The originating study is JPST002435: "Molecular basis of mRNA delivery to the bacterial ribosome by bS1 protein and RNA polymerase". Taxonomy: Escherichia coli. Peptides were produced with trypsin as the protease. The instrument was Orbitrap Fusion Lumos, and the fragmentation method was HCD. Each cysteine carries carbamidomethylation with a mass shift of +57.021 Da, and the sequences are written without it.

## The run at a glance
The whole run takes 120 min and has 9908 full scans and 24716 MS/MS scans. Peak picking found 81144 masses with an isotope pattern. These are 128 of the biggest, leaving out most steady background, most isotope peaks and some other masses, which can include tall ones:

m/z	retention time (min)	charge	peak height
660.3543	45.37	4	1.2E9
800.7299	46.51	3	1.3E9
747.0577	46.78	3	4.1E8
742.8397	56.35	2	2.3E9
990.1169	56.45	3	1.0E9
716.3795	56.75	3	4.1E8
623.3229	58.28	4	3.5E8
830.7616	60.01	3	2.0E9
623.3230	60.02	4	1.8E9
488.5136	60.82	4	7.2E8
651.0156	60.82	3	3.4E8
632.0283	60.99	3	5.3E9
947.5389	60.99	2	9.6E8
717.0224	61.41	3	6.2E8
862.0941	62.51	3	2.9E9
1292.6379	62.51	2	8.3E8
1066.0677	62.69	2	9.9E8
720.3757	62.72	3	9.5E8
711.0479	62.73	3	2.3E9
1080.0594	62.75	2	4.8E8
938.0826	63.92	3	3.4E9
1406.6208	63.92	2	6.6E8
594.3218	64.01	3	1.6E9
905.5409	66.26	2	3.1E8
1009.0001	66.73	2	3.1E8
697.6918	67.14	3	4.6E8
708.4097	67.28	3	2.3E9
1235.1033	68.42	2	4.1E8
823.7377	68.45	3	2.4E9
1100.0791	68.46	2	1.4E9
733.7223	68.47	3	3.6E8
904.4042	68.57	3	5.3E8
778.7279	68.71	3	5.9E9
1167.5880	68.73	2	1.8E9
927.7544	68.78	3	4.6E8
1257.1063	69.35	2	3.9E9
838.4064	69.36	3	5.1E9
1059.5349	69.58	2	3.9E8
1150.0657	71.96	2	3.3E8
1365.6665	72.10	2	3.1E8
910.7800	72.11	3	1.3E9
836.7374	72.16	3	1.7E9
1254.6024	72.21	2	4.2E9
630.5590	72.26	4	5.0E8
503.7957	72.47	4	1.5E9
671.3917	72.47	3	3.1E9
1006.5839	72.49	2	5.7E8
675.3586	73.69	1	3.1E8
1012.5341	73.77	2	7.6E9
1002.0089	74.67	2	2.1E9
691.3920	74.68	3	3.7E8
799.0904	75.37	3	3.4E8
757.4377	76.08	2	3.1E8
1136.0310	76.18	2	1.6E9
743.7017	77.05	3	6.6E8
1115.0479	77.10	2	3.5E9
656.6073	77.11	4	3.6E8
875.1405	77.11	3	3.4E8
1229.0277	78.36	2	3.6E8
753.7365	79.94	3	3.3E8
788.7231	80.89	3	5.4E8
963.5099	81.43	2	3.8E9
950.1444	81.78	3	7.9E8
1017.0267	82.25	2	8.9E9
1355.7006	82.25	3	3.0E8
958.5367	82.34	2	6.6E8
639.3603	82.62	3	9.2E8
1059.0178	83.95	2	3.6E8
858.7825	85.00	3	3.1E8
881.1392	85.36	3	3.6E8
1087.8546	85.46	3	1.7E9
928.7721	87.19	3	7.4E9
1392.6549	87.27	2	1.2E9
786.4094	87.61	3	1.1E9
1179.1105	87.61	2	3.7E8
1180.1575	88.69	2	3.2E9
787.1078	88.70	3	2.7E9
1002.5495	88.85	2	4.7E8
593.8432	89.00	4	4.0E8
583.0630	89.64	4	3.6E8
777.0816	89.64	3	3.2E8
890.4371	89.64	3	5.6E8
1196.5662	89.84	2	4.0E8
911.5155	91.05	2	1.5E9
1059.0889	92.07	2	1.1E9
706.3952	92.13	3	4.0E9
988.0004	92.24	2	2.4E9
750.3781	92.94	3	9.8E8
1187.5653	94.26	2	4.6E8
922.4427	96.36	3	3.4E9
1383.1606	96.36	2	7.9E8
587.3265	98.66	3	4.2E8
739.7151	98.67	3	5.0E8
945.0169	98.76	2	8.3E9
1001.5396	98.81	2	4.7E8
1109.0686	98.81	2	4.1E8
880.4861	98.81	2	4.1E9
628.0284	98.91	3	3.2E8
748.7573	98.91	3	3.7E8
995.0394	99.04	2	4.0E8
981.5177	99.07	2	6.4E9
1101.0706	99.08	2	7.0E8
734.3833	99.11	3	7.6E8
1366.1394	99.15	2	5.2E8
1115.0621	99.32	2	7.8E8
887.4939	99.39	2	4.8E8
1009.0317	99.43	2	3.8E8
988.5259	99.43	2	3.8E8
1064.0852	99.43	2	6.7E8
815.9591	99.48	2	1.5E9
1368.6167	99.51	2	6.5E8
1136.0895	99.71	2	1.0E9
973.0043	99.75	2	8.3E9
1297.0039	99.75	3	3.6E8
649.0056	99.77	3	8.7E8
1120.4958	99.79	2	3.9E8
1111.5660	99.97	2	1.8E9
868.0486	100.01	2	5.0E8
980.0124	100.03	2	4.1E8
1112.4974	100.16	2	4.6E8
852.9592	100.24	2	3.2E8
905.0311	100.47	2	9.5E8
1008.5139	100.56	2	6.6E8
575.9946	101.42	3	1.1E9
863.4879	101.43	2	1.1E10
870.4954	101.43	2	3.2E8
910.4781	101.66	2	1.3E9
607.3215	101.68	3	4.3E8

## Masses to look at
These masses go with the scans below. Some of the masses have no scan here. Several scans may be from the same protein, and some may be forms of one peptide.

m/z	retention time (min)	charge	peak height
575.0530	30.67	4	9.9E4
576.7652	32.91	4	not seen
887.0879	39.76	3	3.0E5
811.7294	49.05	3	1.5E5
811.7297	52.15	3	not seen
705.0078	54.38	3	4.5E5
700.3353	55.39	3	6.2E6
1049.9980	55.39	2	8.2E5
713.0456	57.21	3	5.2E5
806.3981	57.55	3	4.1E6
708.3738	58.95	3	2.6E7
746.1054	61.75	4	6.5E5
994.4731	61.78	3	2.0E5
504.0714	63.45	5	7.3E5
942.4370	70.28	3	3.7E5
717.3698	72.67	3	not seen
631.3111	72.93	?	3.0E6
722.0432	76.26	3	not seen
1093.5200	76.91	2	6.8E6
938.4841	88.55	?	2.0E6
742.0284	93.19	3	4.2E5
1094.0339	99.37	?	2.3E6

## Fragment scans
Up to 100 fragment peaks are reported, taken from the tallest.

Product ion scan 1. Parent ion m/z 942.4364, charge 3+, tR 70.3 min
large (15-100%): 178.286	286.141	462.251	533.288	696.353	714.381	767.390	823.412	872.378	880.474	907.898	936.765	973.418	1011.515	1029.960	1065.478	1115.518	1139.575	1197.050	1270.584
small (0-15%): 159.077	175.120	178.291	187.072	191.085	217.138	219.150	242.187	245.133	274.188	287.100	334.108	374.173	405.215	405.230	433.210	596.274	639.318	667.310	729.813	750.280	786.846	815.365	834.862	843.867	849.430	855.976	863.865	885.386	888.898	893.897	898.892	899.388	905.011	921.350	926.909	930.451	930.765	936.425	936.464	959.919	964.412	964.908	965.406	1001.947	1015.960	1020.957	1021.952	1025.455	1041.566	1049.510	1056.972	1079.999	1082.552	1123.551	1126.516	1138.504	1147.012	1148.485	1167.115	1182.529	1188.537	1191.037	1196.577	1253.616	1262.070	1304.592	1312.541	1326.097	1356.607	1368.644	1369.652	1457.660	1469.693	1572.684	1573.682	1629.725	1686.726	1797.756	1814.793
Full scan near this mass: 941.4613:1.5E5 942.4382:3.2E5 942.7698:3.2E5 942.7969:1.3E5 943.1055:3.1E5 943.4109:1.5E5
Ion assignments: 175.120: y1, 274.188: y2, 405.230: y3, 462.251: y4, 533.288: y5, 696.353: y6, 767.390: y7, 880.474: y8, 1011.515: y9, 1082.552: y10, 1139.575: y11, 1253.616: y12, 1368.644: y13, 1469.693: y14, 1629.725: y15, 815.365: y15 2+, 888.898: y16 2+, 1001.947: y18 2+, 1079.999: y19 2+, 1115.518: y20 2+, 1197.050: y21 2+, 1270.584: y22 2+, 187.072: b2, 286.141: b3, 433.210: b4, 596.274: b5, 667.310: b6, 823.412: b7, 1049.510: b9, 1196.577: b10, 1356.607: b11, 1457.660: b12, 1572.684: b13, 786.846: b13 2+, 1686.726: b14, 843.867: b14 2+, 872.378: b15 2+, 1814.793: b16, 907.898: b16 2+, 973.418: b17 2+, 1029.960: b18 2+, 1065.478: b19 2+, 1147.012: b20 2+, 1182.529: b21 2+, 1326.097: b24 2+, 1188.537: y21-NH3 2+, 1262.070: y22-NH3 2+, 834.862: b14-H2O 2+, 863.865: b15-NH3 2+, 1797.756: b16-NH3, 898.892: b16-H2O 2+, 899.388: b16-NH3 2+, 964.412: b17-H2O 2+, 964.908: b17-NH3 2+, 1020.957: b18-H2O 2+, 1056.972: b19-NH3 2+, 1138.504: b20-NH3 2+, 159.077: a2, 405.215: a4, 639.318: a6, 936.425: precursor-H2O 3+, 936.765: precursor-NH3 3+, 217.138: internal MI-CO, 245.133: internal MI, 287.100: internal DNG, 374.173: internal PEF, 750.280: internal PEFCTD, 965.406: b17-NH3 2+ isotope, 1369.652: y13 isotope, 1573.682: b13 isotope
Best hit: GEVFYARPEFCTDNGAMIAYAGMVR
Assignment confidence: 99%
From: tRNA N6-adenosine threonylcarbamoyltransferase (tsaD, Q8XBK3)

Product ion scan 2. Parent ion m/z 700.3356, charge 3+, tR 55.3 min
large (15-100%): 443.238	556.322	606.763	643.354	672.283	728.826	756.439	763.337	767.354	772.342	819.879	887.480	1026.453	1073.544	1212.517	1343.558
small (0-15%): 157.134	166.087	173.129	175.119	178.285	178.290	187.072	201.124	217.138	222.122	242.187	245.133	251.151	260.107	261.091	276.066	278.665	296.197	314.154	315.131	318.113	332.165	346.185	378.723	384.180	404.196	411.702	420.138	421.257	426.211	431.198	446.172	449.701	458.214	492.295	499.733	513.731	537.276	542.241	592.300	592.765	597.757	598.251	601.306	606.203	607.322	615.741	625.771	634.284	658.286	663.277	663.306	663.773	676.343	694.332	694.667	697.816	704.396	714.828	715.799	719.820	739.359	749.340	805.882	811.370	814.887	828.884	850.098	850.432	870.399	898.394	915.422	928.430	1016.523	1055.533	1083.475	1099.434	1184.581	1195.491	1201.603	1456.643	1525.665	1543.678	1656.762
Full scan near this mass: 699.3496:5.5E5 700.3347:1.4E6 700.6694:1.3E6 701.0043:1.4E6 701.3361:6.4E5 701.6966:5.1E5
Ion assignments: 175.119: y1, 346.185: y3, 443.238: y4, 222.122: y4 2+, 556.322: y5, 278.665: y5 2+, 643.354: y6, 756.439: y7, 378.723: y7 2+, 887.480: y8, 1016.523: y9, 1073.544: y10, 537.276: y10 2+, 1201.603: y11, 601.306: y11 2+, 251.151: b2, 421.257: b4, 492.295: b5, 607.322: b6, 767.354: b7, 384.180: b7 2+, 898.394: b8, 449.701: b8 2+, 1026.453: b9, 513.731: b9 2+, 1083.475: b10, 542.241: b10 2+, 1212.517: b11, 606.763: b11 2+, 1343.558: b12, 672.283: b12 2+, 1456.643: b13, 728.826: b13 2+, 1543.678: b14, 772.342: b14 2+, 1656.762: b15, 828.884: b15 2+, 426.211: y4-NH3, 1055.533: y10-H2O, 1184.581: y11-NH3, 592.300: y11-H2O 2+, 749.340: b7-H2O, 1195.491: b11-NH3, 597.757: b11-H2O 2+, 598.251: b11-NH3 2+, 663.277: b12-H2O 2+, 663.773: b12-NH3 2+, 719.820: b13-H2O 2+, 1525.665: b14-H2O, 763.337: b14-H2O 2+, 819.879: b15-H2O 2+, 739.359: a7, 870.399: a8, 694.332: precursor-H2O 3+, 694.667: precursor-NH3 3+, 173.129: internal IS-CO, 187.072: internal AD, 201.124: internal IS, 217.138: internal MI-CO, 245.133: internal MI, 260.107: internal MQ, 261.091: internal EM, 276.066: internal DC, 314.154: internal MIS-H2O, 315.131: internal QGE, 318.113: internal GEM, 332.165: internal MIS, 420.138: internal CMQ, 431.198: internal GEMI, 446.172: internal MQGE
Best hit: IHGLADCMQGEMISLPGNR
Assignment confidence: 99%
From: ATP synthase subunit alpha (atpA, P0ABB2)

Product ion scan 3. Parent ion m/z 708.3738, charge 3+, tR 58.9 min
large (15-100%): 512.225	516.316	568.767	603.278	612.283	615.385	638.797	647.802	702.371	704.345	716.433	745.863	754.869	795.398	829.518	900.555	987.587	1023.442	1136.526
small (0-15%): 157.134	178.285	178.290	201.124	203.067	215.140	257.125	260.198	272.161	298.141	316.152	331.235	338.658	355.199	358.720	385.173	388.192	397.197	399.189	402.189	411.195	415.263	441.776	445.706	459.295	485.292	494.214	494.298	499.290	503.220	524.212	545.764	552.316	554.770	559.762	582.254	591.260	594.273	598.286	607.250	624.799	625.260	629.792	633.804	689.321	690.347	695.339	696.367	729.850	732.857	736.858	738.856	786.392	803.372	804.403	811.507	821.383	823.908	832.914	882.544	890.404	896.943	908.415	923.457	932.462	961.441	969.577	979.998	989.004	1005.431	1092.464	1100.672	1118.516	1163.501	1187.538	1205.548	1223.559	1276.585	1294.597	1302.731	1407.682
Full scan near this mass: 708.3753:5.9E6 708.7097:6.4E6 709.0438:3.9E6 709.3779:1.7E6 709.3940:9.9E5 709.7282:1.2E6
Ion assignments: 260.198: y2, 331.235: y3, 459.295: y4, 516.316: y5, 615.385: y6, 716.433: y7, 358.720: y7 2+, 829.518: y8, 415.263: y8 2+, 900.555: y9, 987.587: y10, 494.298: y10 2+, 1100.672: y11, 1302.731: y13, 524.212: b4, 625.260: b5, 821.383: b7, 411.195: b7 2+, 908.415: b8, 1023.442: b9, 512.225: b9 2+, 1136.526: b10, 568.767: b10 2+, 1223.559: b11, 612.283: b11 2+, 1294.597: b12, 647.802: b12 2+, 1407.682: b13, 704.345: b13 2+, 754.869: b14 2+, 804.403: b15 2+, 832.914: b16 2+, 896.943: b17 2+, 932.462: b18 2+, 989.004: b19 2+, 499.290: y5-NH3, 811.507: y8-H2O, 882.544: y9-H2O, 441.776: y9-H2O 2+, 969.577: y10-H2O, 485.292: y10-H2O 2+, 607.250: b5-H2O, 803.372: b7-H2O, 402.189: b7-H2O 2+, 890.404: b8-H2O, 445.706: b8-H2O 2+, 1005.431: b9-H2O, 503.220: b9-H2O 2+, 1118.516: b10-H2O, 559.762: b10-H2O 2+, 1205.548: b11-H2O, 603.278: b11-H2O 2+, 1276.585: b12-H2O, 638.797: b12-H2O 2+, 695.339: b13-H2O 2+, 745.863: b14-H2O 2+, 795.398: b15-H2O 2+, 823.908: b16-H2O 2+, 923.457: b18-H2O 2+, 979.998: b19-H2O 2+, 702.371: precursor-H2O 3+, 201.124: internal IS, 203.067: internal SD, 215.140: internal LT, 257.125: internal GQA, 272.161: internal ISA, 298.141: internal SDI-H2O, 316.152: internal SDI, 399.189: internal PVSD
Best hit: EEQHTPVSDISALTVGQALK
Assignment confidence: 99%
From: RNA chaperone ProQ (proQ, P45577)

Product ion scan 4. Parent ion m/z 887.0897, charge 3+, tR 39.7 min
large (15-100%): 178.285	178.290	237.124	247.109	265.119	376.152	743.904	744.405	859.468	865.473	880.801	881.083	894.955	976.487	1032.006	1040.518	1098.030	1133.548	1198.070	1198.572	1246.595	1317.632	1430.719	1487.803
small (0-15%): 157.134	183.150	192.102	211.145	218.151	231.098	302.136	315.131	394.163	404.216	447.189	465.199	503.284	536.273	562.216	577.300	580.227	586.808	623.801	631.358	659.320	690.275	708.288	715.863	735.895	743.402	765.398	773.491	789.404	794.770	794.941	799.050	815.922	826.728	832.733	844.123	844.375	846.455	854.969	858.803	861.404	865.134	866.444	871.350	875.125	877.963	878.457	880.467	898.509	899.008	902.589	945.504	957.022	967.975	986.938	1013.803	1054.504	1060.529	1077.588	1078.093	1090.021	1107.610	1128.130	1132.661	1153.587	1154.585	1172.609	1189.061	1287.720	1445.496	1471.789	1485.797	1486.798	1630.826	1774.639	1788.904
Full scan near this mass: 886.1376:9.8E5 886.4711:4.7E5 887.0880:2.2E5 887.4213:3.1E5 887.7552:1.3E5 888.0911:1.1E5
Ion assignments: 218.151: y2, 404.216: y4, 503.284: y5, 945.504: y9, 1060.529: y10, 1246.595: y12, 623.801: y12 2+, 1317.632: y13, 659.320: y13 2+, 1430.719: y14, 715.863: y14 2+, 765.398: y15 2+, 1630.826: y16, 815.922: y16 2+, 866.444: y17 2+, 1788.904: y18, 894.955: y18 2+, 976.487: y19 2+, 1040.518: y20 2+, 1098.030: y21 2+, 1133.548: y22 2+, 1198.070: y23 2+, 799.050: y23 3+, 832.733: y24 3+, 265.119: b2, 394.163: b3, 465.199: b4, 580.227: b5, 708.288: b6, 871.350: b7, 967.975: y19-NH3 2+, 1032.006: y20-NH3 2+, 1189.061: y23-H2O 2+, 247.109: b2-H2O, 376.152: b3-H2O, 447.189: b4-H2O, 562.216: b5-H2O, 690.275: b6-H2O, 237.124: a2, 881.083: precursor-H2O 3+, 231.098: internal TE, 302.136: internal TEA, 315.131: internal ADQ, 1198.572: y23 2+ isotope
Best hit: YTEADQYGTTVIAGEDAQKDVGEAK
Assignment confidence: 99%
From: Putative HNH nuclease YajD (yajD, P0AAQ4)

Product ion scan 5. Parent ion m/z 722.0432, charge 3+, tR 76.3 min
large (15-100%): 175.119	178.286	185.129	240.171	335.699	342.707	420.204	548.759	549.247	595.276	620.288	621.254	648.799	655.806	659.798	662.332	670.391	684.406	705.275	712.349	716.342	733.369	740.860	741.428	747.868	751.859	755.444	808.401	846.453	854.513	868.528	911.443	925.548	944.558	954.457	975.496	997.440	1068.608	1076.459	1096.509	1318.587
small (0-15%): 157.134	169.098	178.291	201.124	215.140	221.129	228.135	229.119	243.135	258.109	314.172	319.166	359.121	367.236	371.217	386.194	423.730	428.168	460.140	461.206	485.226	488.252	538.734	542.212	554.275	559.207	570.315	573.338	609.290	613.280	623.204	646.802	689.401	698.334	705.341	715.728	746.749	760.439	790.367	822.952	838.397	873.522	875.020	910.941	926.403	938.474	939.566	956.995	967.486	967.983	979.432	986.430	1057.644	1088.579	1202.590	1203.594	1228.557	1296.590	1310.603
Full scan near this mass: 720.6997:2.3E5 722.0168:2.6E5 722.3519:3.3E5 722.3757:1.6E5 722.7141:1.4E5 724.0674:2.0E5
Ion assignments: 175.119: y1, 573.338: y5, 670.391: y6, 335.699: y6 2+, 741.428: y7, 371.217: y7 2+, 854.513: y8, 925.548: y9, 1068.608: y10, 926.403: b9, 997.440: b10, 1096.509: b11, 548.759: b11 2+, 620.288: b12 2+, 1310.603: b13, 655.806: b13 2+, 712.349: b14 2+, 747.868: b15 2+, 979.432: b10-H2O, 646.802: b13-H2O 2+, 240.171: a3, 314.172: internal AVE(+14.02), 367.236: internal PGVI
Best hit: GPLDHDGFSAVE(+14.02)AIAPGVIER
Assignment confidence: 40%
From: ATP synthase subunit alpha (atpA, P0ABB2), if the peptide is right

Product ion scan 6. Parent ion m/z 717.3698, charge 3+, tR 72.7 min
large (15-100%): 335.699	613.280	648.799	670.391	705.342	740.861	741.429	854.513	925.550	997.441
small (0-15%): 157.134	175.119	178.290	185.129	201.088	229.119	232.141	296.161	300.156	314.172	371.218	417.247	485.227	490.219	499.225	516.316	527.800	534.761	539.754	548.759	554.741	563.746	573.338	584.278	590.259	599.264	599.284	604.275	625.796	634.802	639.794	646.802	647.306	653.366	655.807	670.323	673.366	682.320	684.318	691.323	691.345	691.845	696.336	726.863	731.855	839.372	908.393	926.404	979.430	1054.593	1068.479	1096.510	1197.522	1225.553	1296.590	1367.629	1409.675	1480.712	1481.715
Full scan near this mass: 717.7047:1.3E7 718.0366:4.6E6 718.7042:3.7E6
Ion assignments: 175.119: y1, 417.247: y3, 516.316: y4, 573.338: y5, 670.391: y6, 335.699: y6 2+, 741.429: y7, 371.218: y7 2+, 854.513: y8, 925.550: y9, 1054.593: y10, 527.800: y10 2+, 839.372: b8, 926.404: b9, 997.441: b10, 499.225: b10 2+, 1096.510: b11, 548.759: b11 2+, 1225.553: b12, 613.280: b12 2+, 1296.590: b13, 648.799: b13 2+, 1409.675: b14, 705.342: b14 2+, 1480.712: b15, 740.861: b15 2+, 653.366: y6-NH3, 908.393: b9-H2O, 979.430: b10-H2O, 490.219: b10-H2O 2+, 539.754: b11-H2O 2+, 604.275: b12-H2O 2+, 639.794: b13-H2O 2+, 696.336: b14-H2O 2+, 731.855: b15-H2O 2+, 157.134: internal AI-CO, 185.129: internal AI, 201.088: internal EA, 229.119: internal LD, 296.161: internal EAI-H2O, 300.156: internal AVE, 314.172: internal EAI, 1481.715: b15 isotope
Best hit: GPLDHDGFSAVEAIAPGVIER
Assignment confidence: 99%
From: ATP synthase subunit alpha (atpA, P0ABB2)

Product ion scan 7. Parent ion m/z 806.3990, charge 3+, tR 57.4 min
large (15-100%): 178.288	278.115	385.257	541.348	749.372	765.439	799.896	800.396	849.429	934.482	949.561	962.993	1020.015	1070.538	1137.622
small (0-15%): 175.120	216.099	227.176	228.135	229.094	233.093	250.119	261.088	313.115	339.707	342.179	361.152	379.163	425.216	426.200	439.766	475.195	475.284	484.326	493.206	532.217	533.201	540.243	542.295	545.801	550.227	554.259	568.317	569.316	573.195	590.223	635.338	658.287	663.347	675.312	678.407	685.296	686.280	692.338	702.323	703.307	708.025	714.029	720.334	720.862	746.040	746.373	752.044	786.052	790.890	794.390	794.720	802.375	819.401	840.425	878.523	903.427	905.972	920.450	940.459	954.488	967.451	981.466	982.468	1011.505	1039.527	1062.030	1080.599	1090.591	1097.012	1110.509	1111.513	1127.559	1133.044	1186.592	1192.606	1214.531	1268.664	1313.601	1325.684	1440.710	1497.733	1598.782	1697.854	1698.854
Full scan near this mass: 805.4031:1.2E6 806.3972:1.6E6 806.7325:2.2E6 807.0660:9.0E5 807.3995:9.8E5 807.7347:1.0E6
Ion assignments: 175.120: y1, 385.257: y3, 484.326: y4, 541.348: y5, 678.407: y6, 339.707: y6 2+, 765.439: y7, 878.523: y8, 439.766: y8 2+, 949.561: y9, 475.284: y9 2+, 1080.599: y10, 1137.622: y11, 569.316: y11 2+, 1268.664: y12, 1325.684: y13, 663.347: y13 2+, 1440.710: y14, 720.862: y14 2+, 1497.733: y15, 749.372: y15 2+, 1598.782: y16, 799.896: y16 2+, 1697.854: y17, 849.429: y17 2+, 905.972: y18 2+, 934.482: y19 2+, 962.993: y20 2+, 1020.015: y21 2+, 1070.538: y22 2+, 714.029: y22 3+, 1127.559: y23 2+, 752.044: y23 3+, 278.115: b2, 379.163: b3, 493.206: b4, 550.227: b5, 720.334: b7, 819.401: b8, 920.450: b9, 790.890: y16-H2O 2+, 840.425: y17-H2O 2+, 954.488: y20-NH3 2+, 1011.505: y21-NH3 2+, 1062.030: y22-NH3 2+, 261.088: b2-NH3, 361.152: b3-H2O, 475.195: b4-H2O, 532.217: b5-H2O, 533.201: b5-NH3, 590.223: b6-NH3, 702.323: b7-H2O, 703.307: b7-NH3, 802.375: b8-NH3, 903.427: b9-NH3, 250.119: a2, 692.338: a7, 800.396: precursor-H2O 3+, 216.099: internal NT, 228.135: internal GGI, 229.094: internal NGG, 342.179: internal NGGI, 1698.854: y17 isotope
Best hit: YNTNGGIVTGDGMGMALSHGVPLR
Assignment confidence: 99%
From: Fumarate reductase flavoprotein subunit (frdA, P00363)

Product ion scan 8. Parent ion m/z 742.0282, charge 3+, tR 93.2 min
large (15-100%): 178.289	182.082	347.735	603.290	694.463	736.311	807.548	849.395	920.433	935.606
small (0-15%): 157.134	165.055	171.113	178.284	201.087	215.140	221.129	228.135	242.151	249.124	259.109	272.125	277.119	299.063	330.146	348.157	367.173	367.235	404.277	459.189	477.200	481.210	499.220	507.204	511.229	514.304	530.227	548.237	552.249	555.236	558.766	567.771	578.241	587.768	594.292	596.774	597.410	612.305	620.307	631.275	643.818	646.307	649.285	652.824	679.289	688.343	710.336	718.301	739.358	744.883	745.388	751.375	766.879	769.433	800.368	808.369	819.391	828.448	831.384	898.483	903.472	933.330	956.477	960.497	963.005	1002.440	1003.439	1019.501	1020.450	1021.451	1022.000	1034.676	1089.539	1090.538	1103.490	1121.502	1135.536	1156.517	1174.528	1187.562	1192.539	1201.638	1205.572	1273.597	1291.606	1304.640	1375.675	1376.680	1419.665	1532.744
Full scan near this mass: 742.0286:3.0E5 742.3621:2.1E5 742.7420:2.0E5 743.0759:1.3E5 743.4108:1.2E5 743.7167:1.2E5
Ion assignments: 182.082: y1, 507.204: y4, 578.241: y5, 679.289: y6, 736.311: y7, 849.395: y8, 920.433: y9, 1019.501: y10, 1090.538: y11, 277.119: b2, 348.157: b3, 477.200: b4, 548.237: b5, 649.285: b6, 819.391: b8, 1021.451: b10, 1205.572: b12, 1304.640: b13, 1375.675: b14, 956.477: b20 2+, 1022.000: b21 2+, 718.301: y7-H2O, 831.384: y8-H2O, 259.109: b2-H2O, 330.146: b3-H2O, 459.189: b4-H2O, 530.227: b5-H2O, 631.275: b6-H2O, 1003.439: b10-H2O, 1187.562: b12-H2O, 249.124: a2, 242.151: internal AVA, 272.125: internal AEA, 367.173: internal GTAH, 1376.680: b14 isotope
Best hit: EFAEATGIDSLAVAIGTAHGMY
Assignment confidence: 99%
From: D-tagatose-1,6-bisphosphate aldolase subunit GatY (gatY, P0C8J6)

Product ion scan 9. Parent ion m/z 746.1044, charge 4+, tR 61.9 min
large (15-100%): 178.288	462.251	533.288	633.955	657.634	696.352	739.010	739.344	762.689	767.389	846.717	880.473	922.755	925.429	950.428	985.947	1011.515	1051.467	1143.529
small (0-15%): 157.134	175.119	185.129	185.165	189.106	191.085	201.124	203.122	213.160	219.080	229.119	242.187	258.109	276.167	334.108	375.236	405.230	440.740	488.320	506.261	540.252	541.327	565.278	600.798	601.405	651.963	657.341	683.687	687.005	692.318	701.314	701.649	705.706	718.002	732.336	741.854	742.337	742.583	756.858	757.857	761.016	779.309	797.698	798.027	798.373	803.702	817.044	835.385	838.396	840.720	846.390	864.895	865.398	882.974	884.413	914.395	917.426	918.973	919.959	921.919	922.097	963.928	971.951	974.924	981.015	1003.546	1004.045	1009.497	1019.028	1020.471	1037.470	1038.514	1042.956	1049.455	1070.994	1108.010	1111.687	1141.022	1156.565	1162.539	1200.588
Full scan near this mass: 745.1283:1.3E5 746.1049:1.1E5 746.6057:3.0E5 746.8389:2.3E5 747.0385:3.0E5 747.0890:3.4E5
Relative to scan 1, the neutral mass is about 156.10 Da heavier. Shared peaks include that scan's y1, y3, y4, y5, y6, y7, y8 and y9. Shifted by that mass, divided by the ion's charge: that scan's b13 2+ to 864.895 (b14 2+ here), b14 2+ to 921.919 (b15 2+ here), b15 2+ to 950.428 (b16 2+ here), b16 2+ to 985.947 (b17 2+ here), b17 2+ to 1051.467 (b18 2+ here).
Ion assignments: 175.119: y1, 405.230: y3, 462.251: y4, 533.288: y5, 696.352: y6, 767.389: y7, 880.473: y8, 440.740: y8 2+, 1011.515: y9, 506.261: y9 2+, 798.373: y21 3+, 756.858: b12 2+, 864.895: b14 2+, 921.919: b15 2+, 950.428: b16 2+, 633.955: b16 3+, 985.947: b17 2+, 657.634: b17 3+, 1051.467: b18 2+, 701.314: b18 3+, 1108.010: b19 2+, 739.010: b19 3+, 1143.529: b20 2+, 762.689: b20 3+, 817.044: b21 3+, 840.720: b22 3+, 1070.994: y19-H2O 2+, 1042.956: b18-NH3 2+, 741.854: precursor-NH3 4+, 157.134: internal IA-CO, 185.129: internal IA, 201.124: internal EV-CO, 229.119: internal EV, 701.649: b18 3+ isotope, 739.344: b19 3+ isotope, 865.398: b14 2+ isotope
Best hit: RGEVFYARPEFCTDNGAMIAYAGMVR
Assignment confidence: 99%
From: tRNA N6-adenosine threonylcarbamoyltransferase (tsaD, Q8XBK3)

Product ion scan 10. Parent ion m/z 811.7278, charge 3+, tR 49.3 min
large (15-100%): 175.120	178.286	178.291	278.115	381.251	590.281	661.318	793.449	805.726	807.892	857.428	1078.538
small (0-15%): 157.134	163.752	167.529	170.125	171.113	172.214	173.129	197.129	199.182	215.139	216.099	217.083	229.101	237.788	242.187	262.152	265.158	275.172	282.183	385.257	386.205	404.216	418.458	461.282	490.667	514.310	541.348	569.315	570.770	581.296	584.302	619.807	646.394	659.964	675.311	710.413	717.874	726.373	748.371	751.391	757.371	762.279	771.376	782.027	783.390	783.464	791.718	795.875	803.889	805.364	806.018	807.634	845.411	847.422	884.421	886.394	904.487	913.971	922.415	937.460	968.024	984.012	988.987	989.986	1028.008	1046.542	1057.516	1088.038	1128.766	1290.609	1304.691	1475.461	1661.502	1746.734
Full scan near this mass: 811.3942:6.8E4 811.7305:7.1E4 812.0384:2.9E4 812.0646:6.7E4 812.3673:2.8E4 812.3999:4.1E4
Against scan 7, the neutral mass is about 15.99 Da heavier. Recurring here: scan 7's b2, y1, y3, y5 and y11 2+. Shifted by that mass, divided by the ion's charge: scan 7's y15 2+ to 757.371, y16 2+ to 807.892, y17 2+ to 857.428, y18 2+ to 913.971, y21 2+ to 1028.008.
Ion assignments: 175.120: y1, 385.257: y3, 541.348: y5, 569.315: y11 2+, 757.371: y15 2+, 807.892: y16 2+, 857.428: y17 2+, 913.971: y18 2+, 1028.008: y21 2+, 1078.538: y22 2+, 278.115: b2, 748.371: y15-H2O 2+, 1046.542: y22-CH4SO 2+, 805.726: precursor-H2O 3+
Best hit: YNTNGGIVTGDGM(+15.99)GMALSHGVPLR
Assignment confidence: 65%
Other possibilities: YNTNGGIVTGDGMGM(+15.99)ALSHGVPLR [25%]
Localization is not certain.
From: Fumarate reductase flavoprotein subunit (frdA, P00363)

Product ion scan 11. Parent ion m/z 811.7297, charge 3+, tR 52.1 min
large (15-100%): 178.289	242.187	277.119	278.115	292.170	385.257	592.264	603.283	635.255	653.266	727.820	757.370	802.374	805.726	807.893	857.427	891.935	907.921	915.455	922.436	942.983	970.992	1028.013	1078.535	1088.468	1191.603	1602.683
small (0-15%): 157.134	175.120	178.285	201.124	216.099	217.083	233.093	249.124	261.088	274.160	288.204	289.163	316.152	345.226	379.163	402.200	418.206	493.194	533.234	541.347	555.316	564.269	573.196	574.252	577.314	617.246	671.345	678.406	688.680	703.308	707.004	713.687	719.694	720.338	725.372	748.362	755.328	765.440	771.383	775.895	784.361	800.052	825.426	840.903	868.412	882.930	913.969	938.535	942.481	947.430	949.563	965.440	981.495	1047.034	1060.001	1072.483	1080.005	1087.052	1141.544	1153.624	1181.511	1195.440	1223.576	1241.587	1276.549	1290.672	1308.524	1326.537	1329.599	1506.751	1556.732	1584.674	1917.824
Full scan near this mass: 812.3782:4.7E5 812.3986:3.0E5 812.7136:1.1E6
Compared with scan 7, this peptide measures about 15.99 Da heavier. The peaks in common include scan 7's b3, b7, y1, y3, y5, y6, y7 and y9. Moved by the same mass, divided by the ion's charge: that scan's y11 to 1153.624, y11 2+ to 577.314, y13 2+ to 671.345, y15 2+ to 757.370, y16 2+ to 807.893.
Ion assignments: 175.120: y1, 288.204: y2, 385.257: y3, 541.347: y5, 678.406: y6, 765.440: y7, 949.563: y9, 1153.624: y11, 577.314: y11 2+, 671.345: y13 2+, 757.370: y15 2+, 807.893: y16 2+, 857.427: y17 2+, 913.969: y18 2+, 942.481: y19 2+, 970.992: y20 2+, 1028.013: y21 2+, 1078.535: y22 2+, 278.115: b2, 379.163: b3, 720.338: b7, 725.372: y15-CH4SO 2+, 748.362: y15-H2O 2+, 775.895: y16-CH4SO 2+, 825.426: y17-CH4SO 2+, 261.088: b2-NH3, 703.308: b7-NH3, 802.374: b8-NH3, 805.726: precursor-H2O 3+, 942.983: y19 2+ isotope
Best hit: YNTNGGIVTGDGMGM(+15.99)ALSHGVPLR
Assignment confidence: 99%
From: Fumarate reductase flavoprotein subunit (frdA, P00363)

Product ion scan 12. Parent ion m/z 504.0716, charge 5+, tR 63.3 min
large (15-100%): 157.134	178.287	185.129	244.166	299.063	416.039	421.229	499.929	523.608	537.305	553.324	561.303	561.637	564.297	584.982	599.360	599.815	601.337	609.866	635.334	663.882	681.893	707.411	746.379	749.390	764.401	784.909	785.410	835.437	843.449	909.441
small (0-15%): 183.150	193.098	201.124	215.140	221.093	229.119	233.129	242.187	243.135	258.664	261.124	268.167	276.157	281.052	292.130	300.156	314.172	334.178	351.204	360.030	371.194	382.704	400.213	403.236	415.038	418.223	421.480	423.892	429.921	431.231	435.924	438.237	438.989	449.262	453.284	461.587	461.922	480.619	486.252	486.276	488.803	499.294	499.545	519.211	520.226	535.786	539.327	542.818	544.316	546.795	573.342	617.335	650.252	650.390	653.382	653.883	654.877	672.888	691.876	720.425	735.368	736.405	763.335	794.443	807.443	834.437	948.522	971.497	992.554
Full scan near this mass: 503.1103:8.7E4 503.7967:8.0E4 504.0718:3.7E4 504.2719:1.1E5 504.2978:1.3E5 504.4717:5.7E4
Ion assignments: 735.368: y6, 834.437: y7, 971.497: y8, 486.252: y8 2+, 535.786: y9 2+, 564.297: y10 2+, 599.815: y11 2+, 400.213: y11 3+, 635.334: y12 2+, 423.892: y12 3+, 691.876: y13 2+, 461.587: y13 3+, 749.390: y14 2+, 499.929: y14 3+, 784.909: y15 2+, 523.608: y15 3+, 561.303: y16 3+, 584.982: y17 3+, 221.093: b2, 334.178: b3, 431.231: b4, 544.316: b5, 601.337: b6, 764.401: b7, 835.437: b8, 948.522: b9, 193.098: a2, 403.236: a4, 573.342: a6, 736.405: a7, 807.443: a8, 268.167: internal GLP, 292.130: internal GYA, 300.156: internal LAD, 371.194: internal ALAD, 461.922: y13 3+ isotope, 561.637: y16 3+ isotope, 785.410: y15 2+ isotope
Best hit: YGLPIGYALADIAAGVHVHAHNTR
Assignment confidence: 99%
From: Altronate dehydratase (uxaA, P42604)

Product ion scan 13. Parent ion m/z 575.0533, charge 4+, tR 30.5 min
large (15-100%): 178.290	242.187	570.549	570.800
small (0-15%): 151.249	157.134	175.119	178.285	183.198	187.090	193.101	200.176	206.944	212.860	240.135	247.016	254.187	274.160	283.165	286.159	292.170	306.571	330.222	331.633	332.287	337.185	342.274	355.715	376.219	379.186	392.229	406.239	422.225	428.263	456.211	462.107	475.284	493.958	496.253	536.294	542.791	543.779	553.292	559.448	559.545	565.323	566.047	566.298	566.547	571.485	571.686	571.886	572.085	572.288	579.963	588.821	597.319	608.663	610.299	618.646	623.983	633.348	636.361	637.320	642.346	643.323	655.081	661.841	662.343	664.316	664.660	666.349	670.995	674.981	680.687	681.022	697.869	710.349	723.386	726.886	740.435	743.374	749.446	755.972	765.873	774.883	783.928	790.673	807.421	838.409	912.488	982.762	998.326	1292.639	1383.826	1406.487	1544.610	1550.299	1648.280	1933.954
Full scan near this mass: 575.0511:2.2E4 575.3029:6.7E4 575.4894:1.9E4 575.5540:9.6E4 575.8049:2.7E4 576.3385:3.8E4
Ion assignments: 175.119: y1, 428.263: y4, 565.323: y5, 283.165: y5 2+, 636.361: y6, 749.446: y7, 475.284: y9 2+, 597.319: y11 2+, 661.841: y12 2+, 743.374: y13 2+, 807.421: y14 2+, 912.488: y16 2+, 608.663: y16 3+, 642.346: y17 3+, 680.687: y18 3+, 723.386: y19 3+, 542.791: y19 4+, 187.090: b3 2+, 610.299: b10 2+, 774.883: b13 2+, 623.983: b16 3+, 240.135: b2-H2O, 456.211: b4-H2O, 666.349: b6-H2O, 543.779: b9-H2O 2+, 765.873: b13-H2O 2+, 570.549: precursor-H2O 4+, 570.800: precursor-NH3 4+, 242.187: internal IK, 662.343: y12 2+ isotope, 681.022: y18 3+ isotope
Best hit: EKDTPIKYEDETVLAHGPVR
Assignment confidence: 99%
From: Formate hydrogenlyase transcriptional activator FhlA (fhlA, P19323)

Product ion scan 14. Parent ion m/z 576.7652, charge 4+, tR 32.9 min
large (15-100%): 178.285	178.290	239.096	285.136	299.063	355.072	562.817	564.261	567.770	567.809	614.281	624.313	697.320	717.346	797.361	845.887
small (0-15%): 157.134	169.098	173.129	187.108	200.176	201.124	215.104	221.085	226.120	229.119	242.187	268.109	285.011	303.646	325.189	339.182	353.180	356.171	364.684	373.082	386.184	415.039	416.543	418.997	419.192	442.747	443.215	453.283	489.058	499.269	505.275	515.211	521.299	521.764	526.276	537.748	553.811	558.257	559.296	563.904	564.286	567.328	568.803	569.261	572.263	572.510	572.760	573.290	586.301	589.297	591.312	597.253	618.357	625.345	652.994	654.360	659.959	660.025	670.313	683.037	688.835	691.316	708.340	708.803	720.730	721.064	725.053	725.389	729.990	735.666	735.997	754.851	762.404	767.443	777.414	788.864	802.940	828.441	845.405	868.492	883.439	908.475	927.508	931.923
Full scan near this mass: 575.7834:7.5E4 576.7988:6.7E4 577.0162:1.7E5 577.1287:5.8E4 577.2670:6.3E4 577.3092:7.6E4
Ion assignments: 526.276: y4, 625.345: y5, 762.404: y6, 567.770: y9 2+, 624.313: y10 2+, 416.543: y10 3+, 688.835: y11 2+, 717.346: y12 2+, 797.361: y13 2+, 845.887: y14 2+, 564.261: y14 3+, 697.320: y18 3+, 735.666: y19 3+, 215.104: b2, 443.215: b4, 614.281: b6, 708.340: y12-H2O 2+, 597.253: b6-NH3, 187.108: a2, 572.263: precursor-H2O 4+, 572.510: precursor-NH3 4+, 572.760: precursor-NH3 4+ isotope, 735.997: y19 3+ isotope
Best hit: VDLDGNPCGELDEQHVE(+14.02)HAR
Assignment confidence: 80%
From: RNA chaperone ProQ (proQ, P45577), if the peptide is right

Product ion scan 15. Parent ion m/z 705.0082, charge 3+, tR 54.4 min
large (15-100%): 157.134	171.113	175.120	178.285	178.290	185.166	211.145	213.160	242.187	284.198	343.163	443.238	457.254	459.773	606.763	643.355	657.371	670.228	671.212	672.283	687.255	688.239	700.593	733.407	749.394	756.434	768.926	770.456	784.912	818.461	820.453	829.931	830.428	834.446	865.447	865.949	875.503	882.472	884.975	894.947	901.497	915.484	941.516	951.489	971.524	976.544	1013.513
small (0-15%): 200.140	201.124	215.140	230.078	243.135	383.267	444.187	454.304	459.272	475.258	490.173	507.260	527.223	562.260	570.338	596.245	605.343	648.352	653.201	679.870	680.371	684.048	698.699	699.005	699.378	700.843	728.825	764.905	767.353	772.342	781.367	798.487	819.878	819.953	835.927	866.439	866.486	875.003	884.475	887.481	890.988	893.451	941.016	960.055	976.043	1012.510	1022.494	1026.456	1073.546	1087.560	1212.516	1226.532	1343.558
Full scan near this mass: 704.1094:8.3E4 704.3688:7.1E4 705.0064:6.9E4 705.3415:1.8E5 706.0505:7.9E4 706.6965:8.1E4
Ion assignments: none made
Best hit: unidentified

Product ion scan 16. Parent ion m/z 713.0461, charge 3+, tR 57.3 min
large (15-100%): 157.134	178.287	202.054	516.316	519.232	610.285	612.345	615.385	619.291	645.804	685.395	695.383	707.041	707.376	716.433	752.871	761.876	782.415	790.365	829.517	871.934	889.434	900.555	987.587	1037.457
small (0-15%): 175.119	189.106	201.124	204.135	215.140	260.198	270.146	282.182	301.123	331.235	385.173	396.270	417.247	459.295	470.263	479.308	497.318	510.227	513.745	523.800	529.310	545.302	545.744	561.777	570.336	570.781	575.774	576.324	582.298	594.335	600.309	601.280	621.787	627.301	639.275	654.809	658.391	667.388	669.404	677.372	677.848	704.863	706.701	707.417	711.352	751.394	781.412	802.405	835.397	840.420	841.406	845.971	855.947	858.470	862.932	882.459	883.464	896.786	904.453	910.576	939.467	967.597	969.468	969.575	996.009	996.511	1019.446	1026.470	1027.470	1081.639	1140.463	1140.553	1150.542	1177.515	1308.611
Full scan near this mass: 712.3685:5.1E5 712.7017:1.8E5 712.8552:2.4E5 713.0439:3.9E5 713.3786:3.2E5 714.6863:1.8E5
Ion assignments: 260.198: y2, 331.235: y3, 459.295: y4, 516.316: y5, 615.385: y6, 716.433: y7, 829.517: y8, 900.555: y9, 987.587: y10, 639.275: b5, 835.397: b7, 1037.457: b9, 519.232: b9 2+, 1150.542: b10, 575.774: b10 2+, 619.291: b11 2+, 1308.611: b12, 654.809: b12 2+, 711.352: b13 2+, 761.876: b14 2+, 939.467: b18 2+, 996.009: b19 2+, 969.575: y10-H2O, 1019.446: b9-H2O, 510.227: b9-H2O 2+, 610.285: b11-H2O 2+, 645.804: b12-H2O 2+, 752.871: b14-H2O 2+, 802.405: b15-H2O 2+, 707.041: precursor-H2O 3+, 707.376: precursor-NH3 3+, 201.124: internal IS, 215.140: internal LT, 996.511: b19 2+ isotope
Best hit: E(+14.02)EQHTPVSDISALTVGQALK
Assignment confidence: 45%
Other possibilities: EE(+14.02)QHTPVSDISALTVGQALK [45%]
Localization is not certain.
From: RNA chaperone ProQ (proQ, P45577)

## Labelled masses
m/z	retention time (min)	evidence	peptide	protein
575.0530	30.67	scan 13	EKDTPIKYEDETVLAHGPVR	fhlA
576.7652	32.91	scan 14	VDLDGNPCGELDEQHVE(+14.02)HAR (uncertain)	proQ, if the peptide is right
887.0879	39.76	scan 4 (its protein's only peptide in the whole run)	YTEADQYGTTVIAGEDAQKDVGEAK	yajD (rests on one peptide)
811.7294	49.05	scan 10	YNTNGGIVTGDGM(+15.99)GMALSHGVPLR (site uncertain)	frdA
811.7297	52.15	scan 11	YNTNGGIVTGDGMGM(+15.99)ALSHGVPLR	frdA
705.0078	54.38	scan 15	no label	-
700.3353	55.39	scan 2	IHGLADCMQGEMISLPGNR	atpA
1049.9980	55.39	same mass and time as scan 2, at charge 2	IHGLADCMQGEMISLPGNR	atpA
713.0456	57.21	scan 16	E(+14.02)EQHTPVSDISALTVGQALK (site uncertain)	proQ
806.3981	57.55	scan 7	YNTNGGIVTGDGMGMALSHGVPLR	frdA
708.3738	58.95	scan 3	EEQHTPVSDISALTVGQALK	proQ
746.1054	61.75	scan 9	RGEVFYARPEFCTDNGAMIAYAGMVR	tsaD
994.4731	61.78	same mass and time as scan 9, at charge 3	RGEVFYARPEFCTDNGAMIAYAGMVR	tsaD
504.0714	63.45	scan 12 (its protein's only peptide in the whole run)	YGLPIGYALADIAAGVHVHAHNTR	uxaA (rests on one peptide)
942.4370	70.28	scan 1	GEVFYARPEFCTDNGAMIAYAGMVR	tsaD
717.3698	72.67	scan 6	GPLDHDGFSAVEAIAPGVIER	atpA
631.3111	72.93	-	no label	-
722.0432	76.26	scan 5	GPLDHDGFSAVE(+14.02)AIAPGVIER (only a guess)	atpA, if the peptide is right
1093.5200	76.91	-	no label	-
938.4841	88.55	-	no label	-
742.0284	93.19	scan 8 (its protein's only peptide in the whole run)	EFAEATGIDSLAVAIGTAHGMY	gatY (rests on one peptide)
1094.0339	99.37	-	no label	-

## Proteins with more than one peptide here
- Scans 1 and 9: 2 peptides of tRNA N6-adenosine threonylcarbamoyltransferase (tsaD, Q8XBK3). These scans cover residues 287-312 of its 337 residues.
- Scans 2 and 6: 2 peptides of ATP synthase subunit alpha (atpA, P0ABB2). These scans cover residues 41-59 and 119-139 of its 513 residues. Scan 5 may belong here too.